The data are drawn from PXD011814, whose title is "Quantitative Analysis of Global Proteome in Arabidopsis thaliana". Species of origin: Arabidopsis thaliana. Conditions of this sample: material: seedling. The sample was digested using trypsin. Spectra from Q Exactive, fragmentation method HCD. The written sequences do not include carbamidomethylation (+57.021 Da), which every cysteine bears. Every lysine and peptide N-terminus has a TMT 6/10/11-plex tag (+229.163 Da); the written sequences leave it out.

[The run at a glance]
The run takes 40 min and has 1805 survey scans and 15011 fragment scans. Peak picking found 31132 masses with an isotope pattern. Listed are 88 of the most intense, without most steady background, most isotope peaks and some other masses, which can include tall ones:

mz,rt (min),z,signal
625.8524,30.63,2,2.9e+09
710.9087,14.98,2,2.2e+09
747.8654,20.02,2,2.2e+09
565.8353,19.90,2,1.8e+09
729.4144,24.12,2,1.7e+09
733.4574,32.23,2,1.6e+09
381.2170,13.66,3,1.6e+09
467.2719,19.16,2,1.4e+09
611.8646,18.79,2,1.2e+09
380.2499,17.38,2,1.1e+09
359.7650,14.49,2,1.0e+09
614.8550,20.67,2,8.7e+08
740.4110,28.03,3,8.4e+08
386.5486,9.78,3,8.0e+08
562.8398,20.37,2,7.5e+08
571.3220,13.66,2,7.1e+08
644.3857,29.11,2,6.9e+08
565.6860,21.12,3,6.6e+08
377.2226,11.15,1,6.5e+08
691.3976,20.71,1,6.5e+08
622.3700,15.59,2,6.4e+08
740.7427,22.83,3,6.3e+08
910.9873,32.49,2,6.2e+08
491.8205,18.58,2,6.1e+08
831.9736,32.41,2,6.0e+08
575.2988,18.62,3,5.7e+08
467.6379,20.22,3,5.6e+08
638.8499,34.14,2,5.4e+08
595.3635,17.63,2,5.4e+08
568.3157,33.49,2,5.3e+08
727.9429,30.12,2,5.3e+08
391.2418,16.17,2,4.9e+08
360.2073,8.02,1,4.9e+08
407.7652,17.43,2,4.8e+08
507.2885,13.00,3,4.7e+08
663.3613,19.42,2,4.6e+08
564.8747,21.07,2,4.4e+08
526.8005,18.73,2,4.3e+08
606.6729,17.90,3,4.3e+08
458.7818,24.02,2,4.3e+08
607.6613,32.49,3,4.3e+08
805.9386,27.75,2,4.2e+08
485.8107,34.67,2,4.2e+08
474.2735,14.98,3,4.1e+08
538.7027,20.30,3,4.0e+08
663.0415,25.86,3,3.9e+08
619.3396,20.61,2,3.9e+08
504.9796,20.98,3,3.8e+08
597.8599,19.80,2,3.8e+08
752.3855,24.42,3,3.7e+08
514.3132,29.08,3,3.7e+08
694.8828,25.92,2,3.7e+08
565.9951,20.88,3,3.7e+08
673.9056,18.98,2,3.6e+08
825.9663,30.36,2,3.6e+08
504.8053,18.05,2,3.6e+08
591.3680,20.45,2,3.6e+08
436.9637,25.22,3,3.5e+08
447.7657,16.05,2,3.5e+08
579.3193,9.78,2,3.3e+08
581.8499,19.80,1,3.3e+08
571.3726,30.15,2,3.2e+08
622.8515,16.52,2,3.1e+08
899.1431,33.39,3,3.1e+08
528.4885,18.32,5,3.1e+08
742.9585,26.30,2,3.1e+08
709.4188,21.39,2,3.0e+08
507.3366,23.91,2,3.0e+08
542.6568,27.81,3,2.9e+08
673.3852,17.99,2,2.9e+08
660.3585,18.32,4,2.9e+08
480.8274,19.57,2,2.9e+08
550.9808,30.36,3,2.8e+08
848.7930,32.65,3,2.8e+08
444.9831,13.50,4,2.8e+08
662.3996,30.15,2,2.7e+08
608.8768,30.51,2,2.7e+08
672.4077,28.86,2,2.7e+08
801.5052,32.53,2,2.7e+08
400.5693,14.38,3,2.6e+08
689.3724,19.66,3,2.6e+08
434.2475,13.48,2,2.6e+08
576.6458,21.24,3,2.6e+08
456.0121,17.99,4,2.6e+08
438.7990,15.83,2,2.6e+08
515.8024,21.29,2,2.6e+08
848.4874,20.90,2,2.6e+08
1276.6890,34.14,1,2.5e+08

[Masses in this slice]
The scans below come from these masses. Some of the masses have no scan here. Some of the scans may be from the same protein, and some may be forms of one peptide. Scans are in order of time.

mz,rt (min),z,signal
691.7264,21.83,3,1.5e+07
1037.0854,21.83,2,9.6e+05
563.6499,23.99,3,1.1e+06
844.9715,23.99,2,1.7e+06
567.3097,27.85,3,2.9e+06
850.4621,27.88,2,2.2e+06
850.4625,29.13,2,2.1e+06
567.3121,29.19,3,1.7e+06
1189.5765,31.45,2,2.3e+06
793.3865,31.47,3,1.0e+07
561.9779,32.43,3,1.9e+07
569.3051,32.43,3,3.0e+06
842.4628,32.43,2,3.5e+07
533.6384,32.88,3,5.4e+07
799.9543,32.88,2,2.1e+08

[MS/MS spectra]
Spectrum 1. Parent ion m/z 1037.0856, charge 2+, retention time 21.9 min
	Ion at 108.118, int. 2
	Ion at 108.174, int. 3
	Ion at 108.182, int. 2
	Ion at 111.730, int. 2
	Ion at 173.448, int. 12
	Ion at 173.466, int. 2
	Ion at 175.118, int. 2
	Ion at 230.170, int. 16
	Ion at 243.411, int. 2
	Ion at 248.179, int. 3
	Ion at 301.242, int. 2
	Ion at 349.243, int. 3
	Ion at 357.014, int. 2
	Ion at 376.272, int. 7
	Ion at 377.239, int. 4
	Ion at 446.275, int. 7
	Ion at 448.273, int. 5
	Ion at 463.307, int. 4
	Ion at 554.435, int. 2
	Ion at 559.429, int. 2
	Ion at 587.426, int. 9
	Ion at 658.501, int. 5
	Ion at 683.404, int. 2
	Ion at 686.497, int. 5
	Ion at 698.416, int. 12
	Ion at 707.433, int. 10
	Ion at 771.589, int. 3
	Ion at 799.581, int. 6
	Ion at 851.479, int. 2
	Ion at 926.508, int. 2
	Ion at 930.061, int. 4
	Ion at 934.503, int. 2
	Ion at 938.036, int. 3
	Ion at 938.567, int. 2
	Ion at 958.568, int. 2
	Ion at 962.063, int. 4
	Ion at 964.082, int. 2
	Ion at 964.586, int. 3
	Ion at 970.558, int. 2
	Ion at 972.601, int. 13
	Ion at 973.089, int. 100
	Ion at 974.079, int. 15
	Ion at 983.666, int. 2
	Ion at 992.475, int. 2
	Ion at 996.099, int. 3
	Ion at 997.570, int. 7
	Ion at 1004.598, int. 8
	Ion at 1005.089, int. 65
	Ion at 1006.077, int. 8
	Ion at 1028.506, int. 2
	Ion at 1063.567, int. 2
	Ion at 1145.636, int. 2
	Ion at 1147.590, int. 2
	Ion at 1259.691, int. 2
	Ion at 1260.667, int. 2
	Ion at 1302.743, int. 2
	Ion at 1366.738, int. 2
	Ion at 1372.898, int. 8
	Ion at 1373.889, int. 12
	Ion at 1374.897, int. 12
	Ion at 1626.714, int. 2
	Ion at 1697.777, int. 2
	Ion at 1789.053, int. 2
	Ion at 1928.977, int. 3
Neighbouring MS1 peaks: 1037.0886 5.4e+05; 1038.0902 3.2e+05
Rank 1: KVLM[+15.9949]EM[+15.9949]GSPFSK
Estimated confidence: highly likely, 90%
From: Glutamate--glyoxylate aminotransferase 1 (GGAT1, Q9LR30)
Assignments: whole tag (230.170), y1 (376.272), y2-NH3 (446.275), y2 (463.307), a1 (559.429), b1 (587.426), a2 (658.501), b2 (686.497), y4 (707.433), a3 (771.589), b3 (799.581), y6 (851.479), parent-CH4SO^2+ (1005.089), y8-CH4SO (1063.567), b8-CH4SO (1302.743), b8 (1366.738)

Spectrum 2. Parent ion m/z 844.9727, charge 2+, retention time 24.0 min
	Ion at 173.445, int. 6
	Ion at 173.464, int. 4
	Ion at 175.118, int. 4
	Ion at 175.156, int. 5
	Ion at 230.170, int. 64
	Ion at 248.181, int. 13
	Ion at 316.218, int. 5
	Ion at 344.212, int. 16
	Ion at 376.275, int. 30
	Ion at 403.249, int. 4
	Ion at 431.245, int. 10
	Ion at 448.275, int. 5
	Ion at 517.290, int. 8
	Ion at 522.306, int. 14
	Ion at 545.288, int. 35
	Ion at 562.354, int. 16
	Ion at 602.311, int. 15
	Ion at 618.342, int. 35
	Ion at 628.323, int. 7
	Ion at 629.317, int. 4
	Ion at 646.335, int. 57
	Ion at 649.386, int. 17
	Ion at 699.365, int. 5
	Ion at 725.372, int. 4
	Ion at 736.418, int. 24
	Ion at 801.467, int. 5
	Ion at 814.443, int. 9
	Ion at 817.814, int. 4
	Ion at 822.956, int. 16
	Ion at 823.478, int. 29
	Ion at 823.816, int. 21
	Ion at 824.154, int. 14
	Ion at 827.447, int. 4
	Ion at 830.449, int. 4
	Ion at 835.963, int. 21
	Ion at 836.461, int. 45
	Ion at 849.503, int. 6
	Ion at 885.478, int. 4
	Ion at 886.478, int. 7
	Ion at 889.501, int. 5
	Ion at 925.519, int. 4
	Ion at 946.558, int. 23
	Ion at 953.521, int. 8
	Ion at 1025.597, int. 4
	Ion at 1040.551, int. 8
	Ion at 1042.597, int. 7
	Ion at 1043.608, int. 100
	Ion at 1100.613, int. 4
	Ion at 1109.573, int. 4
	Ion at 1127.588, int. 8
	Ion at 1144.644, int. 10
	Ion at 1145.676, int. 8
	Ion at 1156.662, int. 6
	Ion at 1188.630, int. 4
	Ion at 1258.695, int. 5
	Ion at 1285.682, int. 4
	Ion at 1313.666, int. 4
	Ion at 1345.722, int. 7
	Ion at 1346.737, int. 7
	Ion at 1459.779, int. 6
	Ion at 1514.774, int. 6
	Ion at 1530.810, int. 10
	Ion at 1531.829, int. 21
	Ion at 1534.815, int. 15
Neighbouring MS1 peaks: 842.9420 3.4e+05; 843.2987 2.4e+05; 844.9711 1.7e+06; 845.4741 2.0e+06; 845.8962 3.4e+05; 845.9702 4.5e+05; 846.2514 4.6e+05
Rank 1: NSNTPPLSSWK
Estimated confidence: almost certain, 99%
From: Probable aldo-keto reductase 2 (AGD2, Q84M96)
Assignments: whole tag (230.170), a1 (316.218), b1 (344.212), y1 (376.275), a2 (403.249), b2 (431.245), a3 (517.290), y7^2+ (522.306), b3 (545.288), y2 (562.354), a4 (618.342), b4-H2O (628.323), b4 (646.335), y3 (649.386), b5-H2O (725.372), y4 (736.418), parent-H2O^2+ (835.963), parent-NH3^2+ (836.461), y5 (849.503), y6 (946.558), b7 (953.521), y7-H2O (1025.597), b8 (1040.551), y7 (1043.608), b9-H2O (1109.573), b9 (1127.588), y8 (1144.644), y9 (1258.695), b10 (1313.666), y10 (1345.722), y10 isotope (1346.737)

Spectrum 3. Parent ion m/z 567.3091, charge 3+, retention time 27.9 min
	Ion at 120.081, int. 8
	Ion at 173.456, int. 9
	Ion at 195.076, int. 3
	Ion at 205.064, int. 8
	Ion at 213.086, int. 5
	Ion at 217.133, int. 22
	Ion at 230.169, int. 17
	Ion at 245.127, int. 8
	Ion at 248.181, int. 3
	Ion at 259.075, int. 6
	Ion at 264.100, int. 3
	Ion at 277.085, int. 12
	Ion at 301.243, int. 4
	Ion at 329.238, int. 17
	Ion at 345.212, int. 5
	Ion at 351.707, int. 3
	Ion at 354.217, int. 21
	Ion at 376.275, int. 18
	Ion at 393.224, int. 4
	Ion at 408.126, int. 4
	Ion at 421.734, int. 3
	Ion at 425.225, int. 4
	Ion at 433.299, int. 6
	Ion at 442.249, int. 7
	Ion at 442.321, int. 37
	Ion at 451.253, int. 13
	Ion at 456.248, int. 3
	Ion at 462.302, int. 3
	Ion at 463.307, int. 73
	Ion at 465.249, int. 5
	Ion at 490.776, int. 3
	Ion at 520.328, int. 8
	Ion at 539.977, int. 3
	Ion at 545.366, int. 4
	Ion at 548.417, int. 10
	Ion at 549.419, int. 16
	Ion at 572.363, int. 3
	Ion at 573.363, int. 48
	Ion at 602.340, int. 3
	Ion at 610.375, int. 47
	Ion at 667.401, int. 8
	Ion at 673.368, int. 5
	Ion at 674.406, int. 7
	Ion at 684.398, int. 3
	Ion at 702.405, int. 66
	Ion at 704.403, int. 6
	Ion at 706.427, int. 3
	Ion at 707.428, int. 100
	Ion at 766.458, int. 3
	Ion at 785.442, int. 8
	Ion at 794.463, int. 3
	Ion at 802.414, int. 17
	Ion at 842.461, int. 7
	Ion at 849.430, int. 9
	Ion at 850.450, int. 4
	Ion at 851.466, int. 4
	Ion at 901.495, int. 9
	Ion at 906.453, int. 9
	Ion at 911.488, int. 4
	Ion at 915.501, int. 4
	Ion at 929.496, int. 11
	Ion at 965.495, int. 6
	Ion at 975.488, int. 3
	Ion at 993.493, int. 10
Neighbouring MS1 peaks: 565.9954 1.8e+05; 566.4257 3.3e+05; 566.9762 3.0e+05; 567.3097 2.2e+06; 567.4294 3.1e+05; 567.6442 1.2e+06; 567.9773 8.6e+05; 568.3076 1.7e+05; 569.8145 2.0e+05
Against scan 1, the neutral mass is about 373.25 Da lighter. The peaks in common include scan 1's y1, y2 and y4. Moved by the same mass: that scan's b8 to 993.493 (b7 here).
Rank 1: VLMEM[+15.9949]GSPFSK
Estimated confidence: almost certain, 99%
From: Glutamate--glyoxylate aminotransferase 1 (GGAT1, Q9LR30)
Assignments: imm. F (120.081), int. M[+15.9949]G (205.064), int. PF-CO (217.133), whole tag (230.169), int. PF (245.127), int. EM[+15.9949]-H2O (259.075), int. EM[+15.9949] (277.085), a1 (301.243), b1 (329.238), y4-H2O^2+ (345.212), y4^2+ (354.217), y1 (376.275), int. MEM[+15.9949] (408.126), b2 (442.321), y2 (463.307), a3 (545.366), b3 (573.363), y3 (610.375), a4 (674.406), b4-H2O (684.398), b4 (702.405), y4 (707.428), b5-CH4SO (785.442), y5 (794.463), b6-CH4SO (842.461), b6 (906.453), b7-CH4SO (929.496), a7 (965.495), b7-H2O (975.488), b7 (993.493)

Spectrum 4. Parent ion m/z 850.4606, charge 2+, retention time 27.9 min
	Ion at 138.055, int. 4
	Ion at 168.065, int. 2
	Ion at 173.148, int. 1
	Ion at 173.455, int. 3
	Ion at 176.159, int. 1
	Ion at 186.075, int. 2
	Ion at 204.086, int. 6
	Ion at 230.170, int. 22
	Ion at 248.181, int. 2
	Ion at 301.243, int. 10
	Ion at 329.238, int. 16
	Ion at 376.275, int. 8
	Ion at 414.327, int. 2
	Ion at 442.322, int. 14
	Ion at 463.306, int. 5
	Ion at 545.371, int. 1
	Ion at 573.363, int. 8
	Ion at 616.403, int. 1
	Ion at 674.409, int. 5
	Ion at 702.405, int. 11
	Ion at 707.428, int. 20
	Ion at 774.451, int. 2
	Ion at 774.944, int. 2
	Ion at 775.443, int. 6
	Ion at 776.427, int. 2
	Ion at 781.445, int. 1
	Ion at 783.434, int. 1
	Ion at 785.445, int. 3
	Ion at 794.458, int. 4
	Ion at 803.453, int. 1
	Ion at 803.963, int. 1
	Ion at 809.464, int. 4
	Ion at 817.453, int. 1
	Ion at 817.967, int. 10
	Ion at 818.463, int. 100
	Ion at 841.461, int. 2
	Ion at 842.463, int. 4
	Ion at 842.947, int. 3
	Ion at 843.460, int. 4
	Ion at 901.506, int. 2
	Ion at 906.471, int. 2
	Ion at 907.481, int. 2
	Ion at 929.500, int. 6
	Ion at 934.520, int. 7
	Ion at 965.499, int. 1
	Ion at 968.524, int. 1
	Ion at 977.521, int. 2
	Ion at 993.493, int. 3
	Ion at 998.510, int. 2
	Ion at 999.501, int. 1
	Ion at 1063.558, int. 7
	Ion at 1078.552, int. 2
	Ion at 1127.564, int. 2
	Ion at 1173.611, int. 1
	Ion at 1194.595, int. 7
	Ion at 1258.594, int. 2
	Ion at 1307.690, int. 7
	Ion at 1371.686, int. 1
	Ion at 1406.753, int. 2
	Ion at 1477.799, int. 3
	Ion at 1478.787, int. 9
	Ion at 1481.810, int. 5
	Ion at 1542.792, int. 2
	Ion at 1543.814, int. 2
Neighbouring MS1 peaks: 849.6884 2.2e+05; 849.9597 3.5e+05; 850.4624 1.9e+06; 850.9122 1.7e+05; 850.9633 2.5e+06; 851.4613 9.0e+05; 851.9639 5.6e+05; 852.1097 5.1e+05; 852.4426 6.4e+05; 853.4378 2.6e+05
The same neutral mass as scan 3, at another charge and at about the same time. Recurring here: that scan's b2, b3, b4, b7, y1, y2, y4 and y5.
Rank 1: VLMEM[+15.9949]GSPFSK
Estimated confidence: almost certain, 99%
From: Glutamate--glyoxylate aminotransferase 1 (GGAT1, Q9LR30)
Assignments: whole tag (230.170), a1 (301.243), b1 (329.238), y1 (376.275), a2 (414.327), b2 (442.322), y2 (463.306), a3 (545.371), b3 (573.363), a4 (674.409), b4 (702.405), y4 (707.428), b5-CH4SO (785.445), y5 (794.458), parent-CH4SO^2+ (818.463), parent-H2O^2+ (841.461), b6-CH4SO (842.463), b7-CH4SO (929.500), y7-CH4SO (934.520), a7 (965.499), b7 (993.493), y7 (998.510), y8-CH4SO (1063.558), y8 (1127.564), b9-CH4SO (1173.611), y9-CH4SO (1194.595), y9 (1258.594), y10-CH4SO (1307.690), y10 (1371.686)

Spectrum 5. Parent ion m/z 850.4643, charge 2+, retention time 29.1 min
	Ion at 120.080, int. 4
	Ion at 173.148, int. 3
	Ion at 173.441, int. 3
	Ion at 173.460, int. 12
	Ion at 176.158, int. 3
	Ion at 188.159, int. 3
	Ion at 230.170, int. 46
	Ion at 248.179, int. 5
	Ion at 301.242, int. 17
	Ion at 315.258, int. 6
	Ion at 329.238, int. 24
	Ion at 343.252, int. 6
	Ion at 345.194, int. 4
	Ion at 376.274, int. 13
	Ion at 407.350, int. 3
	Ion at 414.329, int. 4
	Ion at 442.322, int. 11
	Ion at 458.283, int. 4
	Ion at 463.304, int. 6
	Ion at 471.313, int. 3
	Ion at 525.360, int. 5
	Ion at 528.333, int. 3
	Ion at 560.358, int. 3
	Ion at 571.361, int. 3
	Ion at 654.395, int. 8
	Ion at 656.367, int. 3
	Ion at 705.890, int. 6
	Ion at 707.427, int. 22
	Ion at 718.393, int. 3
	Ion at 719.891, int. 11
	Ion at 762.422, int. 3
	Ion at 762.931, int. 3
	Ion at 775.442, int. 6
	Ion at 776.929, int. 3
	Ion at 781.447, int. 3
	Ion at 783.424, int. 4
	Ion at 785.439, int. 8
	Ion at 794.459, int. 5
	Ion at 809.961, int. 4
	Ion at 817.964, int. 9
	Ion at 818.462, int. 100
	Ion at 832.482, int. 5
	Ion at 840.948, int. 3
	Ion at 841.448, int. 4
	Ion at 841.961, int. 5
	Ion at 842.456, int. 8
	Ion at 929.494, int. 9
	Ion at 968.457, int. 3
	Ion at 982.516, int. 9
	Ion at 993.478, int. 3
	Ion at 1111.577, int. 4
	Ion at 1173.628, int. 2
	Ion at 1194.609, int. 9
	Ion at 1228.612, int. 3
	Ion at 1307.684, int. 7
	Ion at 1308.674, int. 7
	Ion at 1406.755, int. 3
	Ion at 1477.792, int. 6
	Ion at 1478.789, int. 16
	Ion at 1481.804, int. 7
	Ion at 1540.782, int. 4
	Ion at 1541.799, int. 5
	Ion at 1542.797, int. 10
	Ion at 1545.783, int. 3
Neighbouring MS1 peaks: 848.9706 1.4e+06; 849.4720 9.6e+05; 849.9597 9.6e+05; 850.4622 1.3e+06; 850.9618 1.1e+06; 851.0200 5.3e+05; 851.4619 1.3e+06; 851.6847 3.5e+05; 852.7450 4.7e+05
Same precursor as scan 4. A modification may sit on another residue here, which would move the fragments between the two sites. The peaks in common include that scan's b1, b2, b7, y1, y2, y4 and y5.
Rank 1: VLM[+15.9949]EMGSPFSK
Estimated confidence: almost certain, 99%
From: Glutamate--glyoxylate aminotransferase 1 (GGAT1, Q9LR30)
Assignments: imm. F (120.080), whole tag (230.170), a1 (301.242), b1 (329.238), y1 (376.274), a2 (414.329), b2 (442.322), y2 (463.304), b3-CH4SO (525.360), y4 (707.427), b4 (718.393), b5-CH4SO (785.439), y5 (794.459), parent-CH4SO^2+ (818.462), parent-H2O^2+ (841.448), parent-NH3^2+ (841.961), b6-CH4SO (842.456), b7-CH4SO (929.494), y7 (982.516), b7 (993.478), y8 (1111.577), y10-CH4SO (1307.684)

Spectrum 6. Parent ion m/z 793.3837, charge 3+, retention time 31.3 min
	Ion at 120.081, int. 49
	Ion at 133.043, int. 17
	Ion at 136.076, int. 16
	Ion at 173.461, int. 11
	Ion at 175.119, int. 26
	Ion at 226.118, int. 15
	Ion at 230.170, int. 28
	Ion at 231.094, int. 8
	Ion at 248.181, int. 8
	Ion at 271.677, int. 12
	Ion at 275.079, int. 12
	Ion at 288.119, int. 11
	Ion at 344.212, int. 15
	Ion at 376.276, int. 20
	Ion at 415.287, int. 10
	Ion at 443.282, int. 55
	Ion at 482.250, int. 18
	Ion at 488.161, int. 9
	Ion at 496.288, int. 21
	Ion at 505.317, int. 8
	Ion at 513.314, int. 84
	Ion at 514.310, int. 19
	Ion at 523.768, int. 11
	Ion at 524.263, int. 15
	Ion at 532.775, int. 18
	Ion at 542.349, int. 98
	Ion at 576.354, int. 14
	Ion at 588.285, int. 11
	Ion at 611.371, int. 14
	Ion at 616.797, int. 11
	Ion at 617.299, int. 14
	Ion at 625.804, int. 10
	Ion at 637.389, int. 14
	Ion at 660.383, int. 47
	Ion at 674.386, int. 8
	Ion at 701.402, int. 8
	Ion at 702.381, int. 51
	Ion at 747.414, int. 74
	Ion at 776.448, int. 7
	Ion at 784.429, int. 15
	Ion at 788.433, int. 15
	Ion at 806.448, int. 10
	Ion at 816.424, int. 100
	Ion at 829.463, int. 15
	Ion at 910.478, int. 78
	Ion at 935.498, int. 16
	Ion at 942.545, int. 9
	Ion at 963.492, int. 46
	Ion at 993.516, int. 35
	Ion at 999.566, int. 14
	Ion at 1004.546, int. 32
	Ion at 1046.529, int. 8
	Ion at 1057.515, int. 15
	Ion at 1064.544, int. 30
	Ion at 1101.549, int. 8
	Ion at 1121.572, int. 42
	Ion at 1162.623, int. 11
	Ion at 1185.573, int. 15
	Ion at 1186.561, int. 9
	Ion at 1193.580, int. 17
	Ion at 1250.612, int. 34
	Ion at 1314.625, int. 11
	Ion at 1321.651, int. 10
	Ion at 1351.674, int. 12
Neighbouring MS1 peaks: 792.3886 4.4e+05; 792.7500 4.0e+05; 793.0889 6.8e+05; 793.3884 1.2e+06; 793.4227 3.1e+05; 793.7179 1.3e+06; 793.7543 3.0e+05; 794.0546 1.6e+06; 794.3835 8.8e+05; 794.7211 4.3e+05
Rank 1: NVVCNFTEGAM[+15.9949]YSFPQIR
Estimated confidence: almost certain, 99%
From: Glutamate--glyoxylate aminotransferase 1 (GGAT1, Q9LR30)
Assignments: imm. F (120.081), imm. C(cam) (133.043), imm. Y (136.076), y1 (175.119), int. PQ (226.118), whole tag (230.170), int. CN (275.079), int. TEG (288.119), b1 (344.212), a2 (415.287), b2 (443.282), y4-NH3 (496.288), y4 (513.314), b3 (542.349), y5 (660.383), a4 (674.386), b4 (702.381), y6 (747.414), a5 (788.433), b5 (816.424), y7 (910.478), a6 (935.498), b6 (963.492), y8-CH4SO (993.516), b7-H2O (1046.529), y8 (1057.515), b7 (1064.544), y10-CH4SO (1121.572), y10 (1185.573), b8 (1193.580), b9 (1250.612), y11 (1314.625), b10 (1321.651)

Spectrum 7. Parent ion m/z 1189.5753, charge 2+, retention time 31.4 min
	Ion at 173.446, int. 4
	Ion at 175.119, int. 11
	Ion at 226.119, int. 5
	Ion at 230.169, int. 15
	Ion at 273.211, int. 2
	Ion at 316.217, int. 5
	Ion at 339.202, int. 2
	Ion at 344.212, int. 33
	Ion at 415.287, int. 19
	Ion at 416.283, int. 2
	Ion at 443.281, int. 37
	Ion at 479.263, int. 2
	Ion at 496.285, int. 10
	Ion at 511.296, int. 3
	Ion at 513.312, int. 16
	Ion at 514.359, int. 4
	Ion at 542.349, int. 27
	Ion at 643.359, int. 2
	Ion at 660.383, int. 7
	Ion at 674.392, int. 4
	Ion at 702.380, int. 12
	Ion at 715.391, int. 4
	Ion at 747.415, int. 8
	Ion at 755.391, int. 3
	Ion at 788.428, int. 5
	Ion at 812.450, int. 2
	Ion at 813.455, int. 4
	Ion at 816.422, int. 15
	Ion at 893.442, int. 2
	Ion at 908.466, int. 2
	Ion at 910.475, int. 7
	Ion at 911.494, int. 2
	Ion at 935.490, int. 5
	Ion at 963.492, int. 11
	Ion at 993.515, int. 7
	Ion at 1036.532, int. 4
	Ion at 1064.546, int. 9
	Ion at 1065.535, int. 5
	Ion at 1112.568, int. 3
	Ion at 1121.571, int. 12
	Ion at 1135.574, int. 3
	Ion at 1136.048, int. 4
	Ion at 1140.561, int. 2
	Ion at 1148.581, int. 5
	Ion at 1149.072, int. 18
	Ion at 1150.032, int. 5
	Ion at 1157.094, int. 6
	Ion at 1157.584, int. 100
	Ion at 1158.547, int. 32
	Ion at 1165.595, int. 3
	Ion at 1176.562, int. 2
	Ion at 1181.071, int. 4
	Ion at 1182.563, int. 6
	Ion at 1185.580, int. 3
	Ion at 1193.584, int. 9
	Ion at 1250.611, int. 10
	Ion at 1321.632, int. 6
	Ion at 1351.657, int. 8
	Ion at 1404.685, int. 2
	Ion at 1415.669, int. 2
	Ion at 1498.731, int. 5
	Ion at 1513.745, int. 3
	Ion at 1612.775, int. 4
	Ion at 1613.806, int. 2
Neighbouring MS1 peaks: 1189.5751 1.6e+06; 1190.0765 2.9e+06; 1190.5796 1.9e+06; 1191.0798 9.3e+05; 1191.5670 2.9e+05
The same neutral mass as scan 6, in a different charge state and at about the same time. The peaks in common include that scan's b9, b10, y1, y4, y5, y6, y7 and y10.
Rank 1: NVVCNFTEGAM[+15.9949]YSFPQIR
Estimated confidence: almost certain, 99%
From: Glutamate--glyoxylate aminotransferase 1 (GGAT1, Q9LR30)
Assignments: y1 (175.119), int. PQ (226.119), whole tag (230.169), a1 (316.217), int. PQI (339.202), b1 (344.212), a2 (415.287), b2 (443.281), y4-NH3 (496.285), y4 (513.312), a3 (514.359), b3 (542.349), y5-NH3 (643.359), y5 (660.383), b4 (702.380), y6 (747.415), a5 (788.428), b5 (816.422), y7-NH3 (893.442), y7 (910.475), b6 (963.492), y8-CH4SO (993.515), b7 (1064.546), y10-CH4SO (1121.571), parent-CH4SO^2+ (1157.584), b8-NH3 (1176.562), parent-NH3^2+ (1181.071), y10 (1185.580), b8 (1193.584), b9 (1250.611), b10 (1321.632), y12-CH4SO (1351.657), b11-CH4SO (1404.685), y12 (1415.669), y13-CH4SO (1498.731), y14-CH4SO (1612.775)

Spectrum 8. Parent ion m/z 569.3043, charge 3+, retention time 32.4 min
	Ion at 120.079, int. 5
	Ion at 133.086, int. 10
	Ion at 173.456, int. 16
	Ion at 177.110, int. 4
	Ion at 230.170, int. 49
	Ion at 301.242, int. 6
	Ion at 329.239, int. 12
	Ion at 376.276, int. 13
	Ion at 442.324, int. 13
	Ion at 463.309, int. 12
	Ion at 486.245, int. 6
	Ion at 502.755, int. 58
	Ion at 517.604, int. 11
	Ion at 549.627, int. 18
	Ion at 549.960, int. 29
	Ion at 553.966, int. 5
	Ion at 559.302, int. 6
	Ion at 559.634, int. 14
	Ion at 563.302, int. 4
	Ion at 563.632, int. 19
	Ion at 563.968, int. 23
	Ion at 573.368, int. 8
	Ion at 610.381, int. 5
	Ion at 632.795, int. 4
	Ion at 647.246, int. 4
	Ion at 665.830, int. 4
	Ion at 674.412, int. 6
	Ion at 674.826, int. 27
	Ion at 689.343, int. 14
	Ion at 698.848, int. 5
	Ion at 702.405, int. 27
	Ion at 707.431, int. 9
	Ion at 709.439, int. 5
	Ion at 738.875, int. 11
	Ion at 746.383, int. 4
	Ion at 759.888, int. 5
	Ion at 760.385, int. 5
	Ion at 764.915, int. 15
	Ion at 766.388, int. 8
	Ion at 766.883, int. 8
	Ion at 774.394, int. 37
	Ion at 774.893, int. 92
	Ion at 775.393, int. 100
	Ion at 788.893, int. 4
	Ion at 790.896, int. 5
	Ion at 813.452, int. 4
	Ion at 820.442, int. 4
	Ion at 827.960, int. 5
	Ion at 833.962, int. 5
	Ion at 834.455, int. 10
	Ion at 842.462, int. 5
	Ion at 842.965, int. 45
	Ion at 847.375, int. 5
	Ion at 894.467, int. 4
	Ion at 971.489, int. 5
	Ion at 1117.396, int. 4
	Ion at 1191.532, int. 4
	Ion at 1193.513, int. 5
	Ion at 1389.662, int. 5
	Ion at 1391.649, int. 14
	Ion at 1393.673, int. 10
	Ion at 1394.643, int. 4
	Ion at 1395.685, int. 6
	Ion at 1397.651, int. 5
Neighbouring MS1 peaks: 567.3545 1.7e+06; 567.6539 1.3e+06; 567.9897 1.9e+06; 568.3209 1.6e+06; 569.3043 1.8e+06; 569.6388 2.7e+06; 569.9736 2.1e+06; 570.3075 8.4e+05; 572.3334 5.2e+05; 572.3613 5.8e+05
Rank 1: no peptide assigned

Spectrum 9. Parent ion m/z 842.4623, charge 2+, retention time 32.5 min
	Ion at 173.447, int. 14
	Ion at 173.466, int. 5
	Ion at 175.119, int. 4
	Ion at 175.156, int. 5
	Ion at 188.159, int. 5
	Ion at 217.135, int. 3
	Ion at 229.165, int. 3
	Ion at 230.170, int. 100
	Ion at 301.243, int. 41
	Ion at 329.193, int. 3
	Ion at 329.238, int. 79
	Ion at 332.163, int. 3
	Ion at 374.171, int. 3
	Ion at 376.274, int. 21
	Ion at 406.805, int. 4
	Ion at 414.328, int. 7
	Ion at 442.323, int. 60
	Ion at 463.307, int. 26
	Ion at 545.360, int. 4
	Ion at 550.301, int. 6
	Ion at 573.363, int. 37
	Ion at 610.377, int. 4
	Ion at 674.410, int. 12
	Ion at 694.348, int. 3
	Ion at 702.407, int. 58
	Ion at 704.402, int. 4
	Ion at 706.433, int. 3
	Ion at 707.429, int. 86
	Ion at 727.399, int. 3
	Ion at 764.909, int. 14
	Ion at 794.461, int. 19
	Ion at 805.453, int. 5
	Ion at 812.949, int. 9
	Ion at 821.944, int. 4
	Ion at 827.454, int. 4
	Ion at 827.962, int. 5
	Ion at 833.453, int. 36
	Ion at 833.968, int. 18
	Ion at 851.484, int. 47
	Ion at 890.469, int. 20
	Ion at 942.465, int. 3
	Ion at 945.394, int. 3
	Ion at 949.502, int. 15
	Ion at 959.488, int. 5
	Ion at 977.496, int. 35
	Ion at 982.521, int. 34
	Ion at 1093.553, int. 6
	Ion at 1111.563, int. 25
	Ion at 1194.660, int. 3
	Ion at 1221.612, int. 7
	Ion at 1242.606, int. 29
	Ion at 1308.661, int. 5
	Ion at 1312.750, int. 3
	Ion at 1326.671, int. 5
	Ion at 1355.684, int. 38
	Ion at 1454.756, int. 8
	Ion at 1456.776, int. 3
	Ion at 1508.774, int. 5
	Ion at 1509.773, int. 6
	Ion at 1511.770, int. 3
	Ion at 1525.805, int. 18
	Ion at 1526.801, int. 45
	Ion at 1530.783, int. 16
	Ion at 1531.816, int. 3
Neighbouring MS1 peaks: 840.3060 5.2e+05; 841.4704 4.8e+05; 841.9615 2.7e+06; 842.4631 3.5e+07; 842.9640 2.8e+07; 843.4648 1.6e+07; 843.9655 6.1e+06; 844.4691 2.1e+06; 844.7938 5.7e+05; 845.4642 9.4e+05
Relative to scan 3, the neutral mass is about 16.00 Da lighter. Shared peaks include scan 3's b2, b3, b4, y1, y2, y3, y4 and y5. Moved by the same mass: that scan's b6 to 890.469, b7 to 977.496.
Rank 1: VLMEMGSPFSK
Estimated confidence: almost certain, 99%
From: Glutamate--glyoxylate aminotransferase 1 (GGAT1, Q9LR30)
Assignments: whole tag (230.170), a1 (301.243), b1 (329.238), int. SPF (332.163), int. LME (374.171), y1 (376.274), a2 (414.328), b2 (442.323), y2 (463.307), b3 (573.363), y3 (610.377), a4 (674.410), b4 (702.407), y4 (707.429), y5 (794.461), a5 (805.453), b5 (833.453), y6 (851.484), b6 (890.469), a7 (949.502), b7-H2O (959.488), b7 (977.496), y7 (982.521), y8-H2O (1093.553), y8 (1111.563), b9 (1221.612), y9 (1242.606), b10 (1308.661), y10 (1355.684)

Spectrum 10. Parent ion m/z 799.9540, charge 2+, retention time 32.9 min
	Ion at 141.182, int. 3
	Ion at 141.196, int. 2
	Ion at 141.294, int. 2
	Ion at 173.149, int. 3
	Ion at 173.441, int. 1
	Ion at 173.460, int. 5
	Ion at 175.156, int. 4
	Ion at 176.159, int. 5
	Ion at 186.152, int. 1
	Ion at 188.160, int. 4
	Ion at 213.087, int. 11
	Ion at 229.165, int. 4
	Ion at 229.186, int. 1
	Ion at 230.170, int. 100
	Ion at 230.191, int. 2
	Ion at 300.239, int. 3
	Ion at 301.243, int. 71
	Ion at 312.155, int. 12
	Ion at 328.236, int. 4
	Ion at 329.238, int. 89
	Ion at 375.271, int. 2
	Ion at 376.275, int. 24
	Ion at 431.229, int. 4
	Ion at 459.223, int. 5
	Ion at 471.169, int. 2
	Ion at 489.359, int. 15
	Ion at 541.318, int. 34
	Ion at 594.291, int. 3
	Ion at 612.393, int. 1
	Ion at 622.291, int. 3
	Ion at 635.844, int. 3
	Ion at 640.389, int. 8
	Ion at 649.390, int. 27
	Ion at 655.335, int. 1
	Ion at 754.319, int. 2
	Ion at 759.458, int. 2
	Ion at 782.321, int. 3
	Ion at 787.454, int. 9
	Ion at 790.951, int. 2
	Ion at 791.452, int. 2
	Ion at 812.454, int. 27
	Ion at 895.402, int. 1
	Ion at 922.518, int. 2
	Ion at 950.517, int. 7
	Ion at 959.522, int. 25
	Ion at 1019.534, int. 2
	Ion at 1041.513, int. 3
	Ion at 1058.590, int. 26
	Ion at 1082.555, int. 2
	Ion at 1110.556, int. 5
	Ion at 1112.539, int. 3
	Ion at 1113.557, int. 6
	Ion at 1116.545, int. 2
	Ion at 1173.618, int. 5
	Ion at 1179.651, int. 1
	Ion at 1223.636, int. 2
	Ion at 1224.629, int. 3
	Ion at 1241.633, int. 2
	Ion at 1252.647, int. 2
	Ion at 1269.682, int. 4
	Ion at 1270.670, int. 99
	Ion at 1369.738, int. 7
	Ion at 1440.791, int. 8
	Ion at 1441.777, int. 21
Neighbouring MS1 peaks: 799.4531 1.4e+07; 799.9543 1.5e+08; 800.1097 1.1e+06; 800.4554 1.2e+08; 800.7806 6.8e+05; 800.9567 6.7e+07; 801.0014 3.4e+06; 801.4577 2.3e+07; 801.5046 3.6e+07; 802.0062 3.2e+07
Rank 1: VPDVFYCLK
Estimated confidence: almost certain, 99%
From: Glutamate--glyoxylate aminotransferase 1 (GGAT1, Q9LR30) (or a close relative)
Assignments: int. PD (213.087), whole tag (230.170), a1 (301.243), int. PDV (312.155), b1 (329.238), y1 (376.275), int. PDVF (459.223), int. FYC (471.169), y2 (489.359), b3 (541.318), a4 (612.393), int. PDVFY (622.291), y8^2+ (635.844), b4 (640.389), y3 (649.390), a5 (759.458), int. PDVFYC (782.321), b5 (787.454), parent-H2O^2+ (790.951), parent-H2O^2+ isotope (791.452), y4 (812.454), a6 (922.518), b6 (950.517), y5 (959.522), y6 (1058.590), a7 (1082.555), b7 (1110.556), y7 (1173.618), b8 (1223.636), b8 isotope (1224.629), y8 (1270.670)

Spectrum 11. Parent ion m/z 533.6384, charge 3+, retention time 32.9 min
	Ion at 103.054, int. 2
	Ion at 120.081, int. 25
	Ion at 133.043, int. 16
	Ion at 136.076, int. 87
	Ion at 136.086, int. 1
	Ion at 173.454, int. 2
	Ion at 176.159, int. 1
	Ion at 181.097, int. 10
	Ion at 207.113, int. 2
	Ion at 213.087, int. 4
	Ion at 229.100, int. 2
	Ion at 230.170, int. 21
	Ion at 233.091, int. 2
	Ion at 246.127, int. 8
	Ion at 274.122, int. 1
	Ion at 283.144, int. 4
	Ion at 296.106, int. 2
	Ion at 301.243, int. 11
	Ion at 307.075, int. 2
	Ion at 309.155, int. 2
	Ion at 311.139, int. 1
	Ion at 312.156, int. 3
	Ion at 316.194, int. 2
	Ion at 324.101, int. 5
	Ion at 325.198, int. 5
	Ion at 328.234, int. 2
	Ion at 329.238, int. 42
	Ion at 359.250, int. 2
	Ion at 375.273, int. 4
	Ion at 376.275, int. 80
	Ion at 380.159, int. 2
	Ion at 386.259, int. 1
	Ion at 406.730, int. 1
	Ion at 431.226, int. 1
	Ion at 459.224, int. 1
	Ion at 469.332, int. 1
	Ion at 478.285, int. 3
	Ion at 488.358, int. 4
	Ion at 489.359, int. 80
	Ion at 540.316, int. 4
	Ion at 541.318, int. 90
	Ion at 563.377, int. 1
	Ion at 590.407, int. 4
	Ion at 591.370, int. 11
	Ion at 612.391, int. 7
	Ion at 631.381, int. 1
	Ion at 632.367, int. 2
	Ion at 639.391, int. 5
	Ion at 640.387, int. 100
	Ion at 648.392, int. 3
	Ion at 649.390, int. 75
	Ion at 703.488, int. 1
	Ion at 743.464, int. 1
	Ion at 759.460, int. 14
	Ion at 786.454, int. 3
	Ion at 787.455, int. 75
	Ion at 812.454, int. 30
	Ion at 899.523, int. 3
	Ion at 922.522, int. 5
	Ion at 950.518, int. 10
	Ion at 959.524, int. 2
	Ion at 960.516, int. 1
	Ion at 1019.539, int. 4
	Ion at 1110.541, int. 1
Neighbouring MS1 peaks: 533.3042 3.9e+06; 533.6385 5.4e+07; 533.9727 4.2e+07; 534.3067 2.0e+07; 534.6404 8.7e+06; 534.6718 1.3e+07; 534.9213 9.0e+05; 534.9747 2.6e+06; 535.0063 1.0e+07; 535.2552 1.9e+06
The same neutral mass as scan 10, in a different charge state and at about the same time. The peaks in common include scan 10's b5, b6, b7, y1, y2, y3, y4 and y5.
Rank 1: VPDVFYCLK
Estimated confidence: almost certain, 99%
From: Glutamate--glyoxylate aminotransferase 1 (GGAT1, Q9LR30) (or a close relative)
Assignments: imm. F (120.081), imm. C(cam) (133.043), imm. Y (136.076), int. PD (213.087), whole tag (230.170), int. CL-CO (246.127), int. CL (274.122), int. FY-CO (283.144), int. YC-CO (296.106), a1 (301.243), int. FY (311.139), int. PDV (312.156), int. YC (324.101), y3^2+ (325.198), b1 (329.238), y1-NH3 (359.250), y1 (376.275), y4^2+ (406.730), int. PDVF (459.224), y2 (489.359), b3 (541.318), a4 (612.391), y3-H2O (631.381), y3-NH3 (632.367), b4 (640.387), y3 (649.390), a5 (759.460), b5 (787.455), y4 (812.454), a6 (922.522), b6 (950.518), y5 (959.524), b7 (1110.541)

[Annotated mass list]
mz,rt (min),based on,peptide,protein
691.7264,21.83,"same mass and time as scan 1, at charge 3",KVLM[+15.9949]EM[+15.9949]GSPFSK,GGAT1
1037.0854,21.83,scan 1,KVLM[+15.9949]EM[+15.9949]GSPFSK,GGAT1
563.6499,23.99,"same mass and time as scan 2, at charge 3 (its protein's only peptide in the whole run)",NSNTPPLSSWK,AGD2 (rests on one peptide)
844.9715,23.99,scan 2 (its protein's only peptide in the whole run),NSNTPPLSSWK,AGD2 (rests on one peptide)
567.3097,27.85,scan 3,VLMEM[+15.9949]GSPFSK,GGAT1
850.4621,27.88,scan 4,VLMEM[+15.9949]GSPFSK,GGAT1
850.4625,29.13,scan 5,VLM[+15.9949]EMGSPFSK,GGAT1
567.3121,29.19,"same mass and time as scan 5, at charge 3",VLM[+15.9949]EMGSPFSK,GGAT1
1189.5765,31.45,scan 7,NVVCNFTEGAM[+15.9949]YSFPQIR,GGAT1
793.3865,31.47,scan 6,NVVCNFTEGAM[+15.9949]YSFPQIR,GGAT1
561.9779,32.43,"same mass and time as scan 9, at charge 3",VLMEMGSPFSK,GGAT1
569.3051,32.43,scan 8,unlabelled,-
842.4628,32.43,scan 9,VLMEMGSPFSK,GGAT1
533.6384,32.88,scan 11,VPDVFYCLK,GGAT1 (or a close relative)
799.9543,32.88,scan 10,VPDVFYCLK,GGAT1 (or a close relative)

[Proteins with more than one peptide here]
- Scans 1, 3, 4, 5, 6, 7, 9, 10 and 11: 4 peptides of Glutamate--glyoxylate aminotransferase 1 (GGAT1, Q9LR30). These scans cover residues 268-279, 379-396 and 411-419 of its 481 residues. 1 of the peptides could also come from a close relative.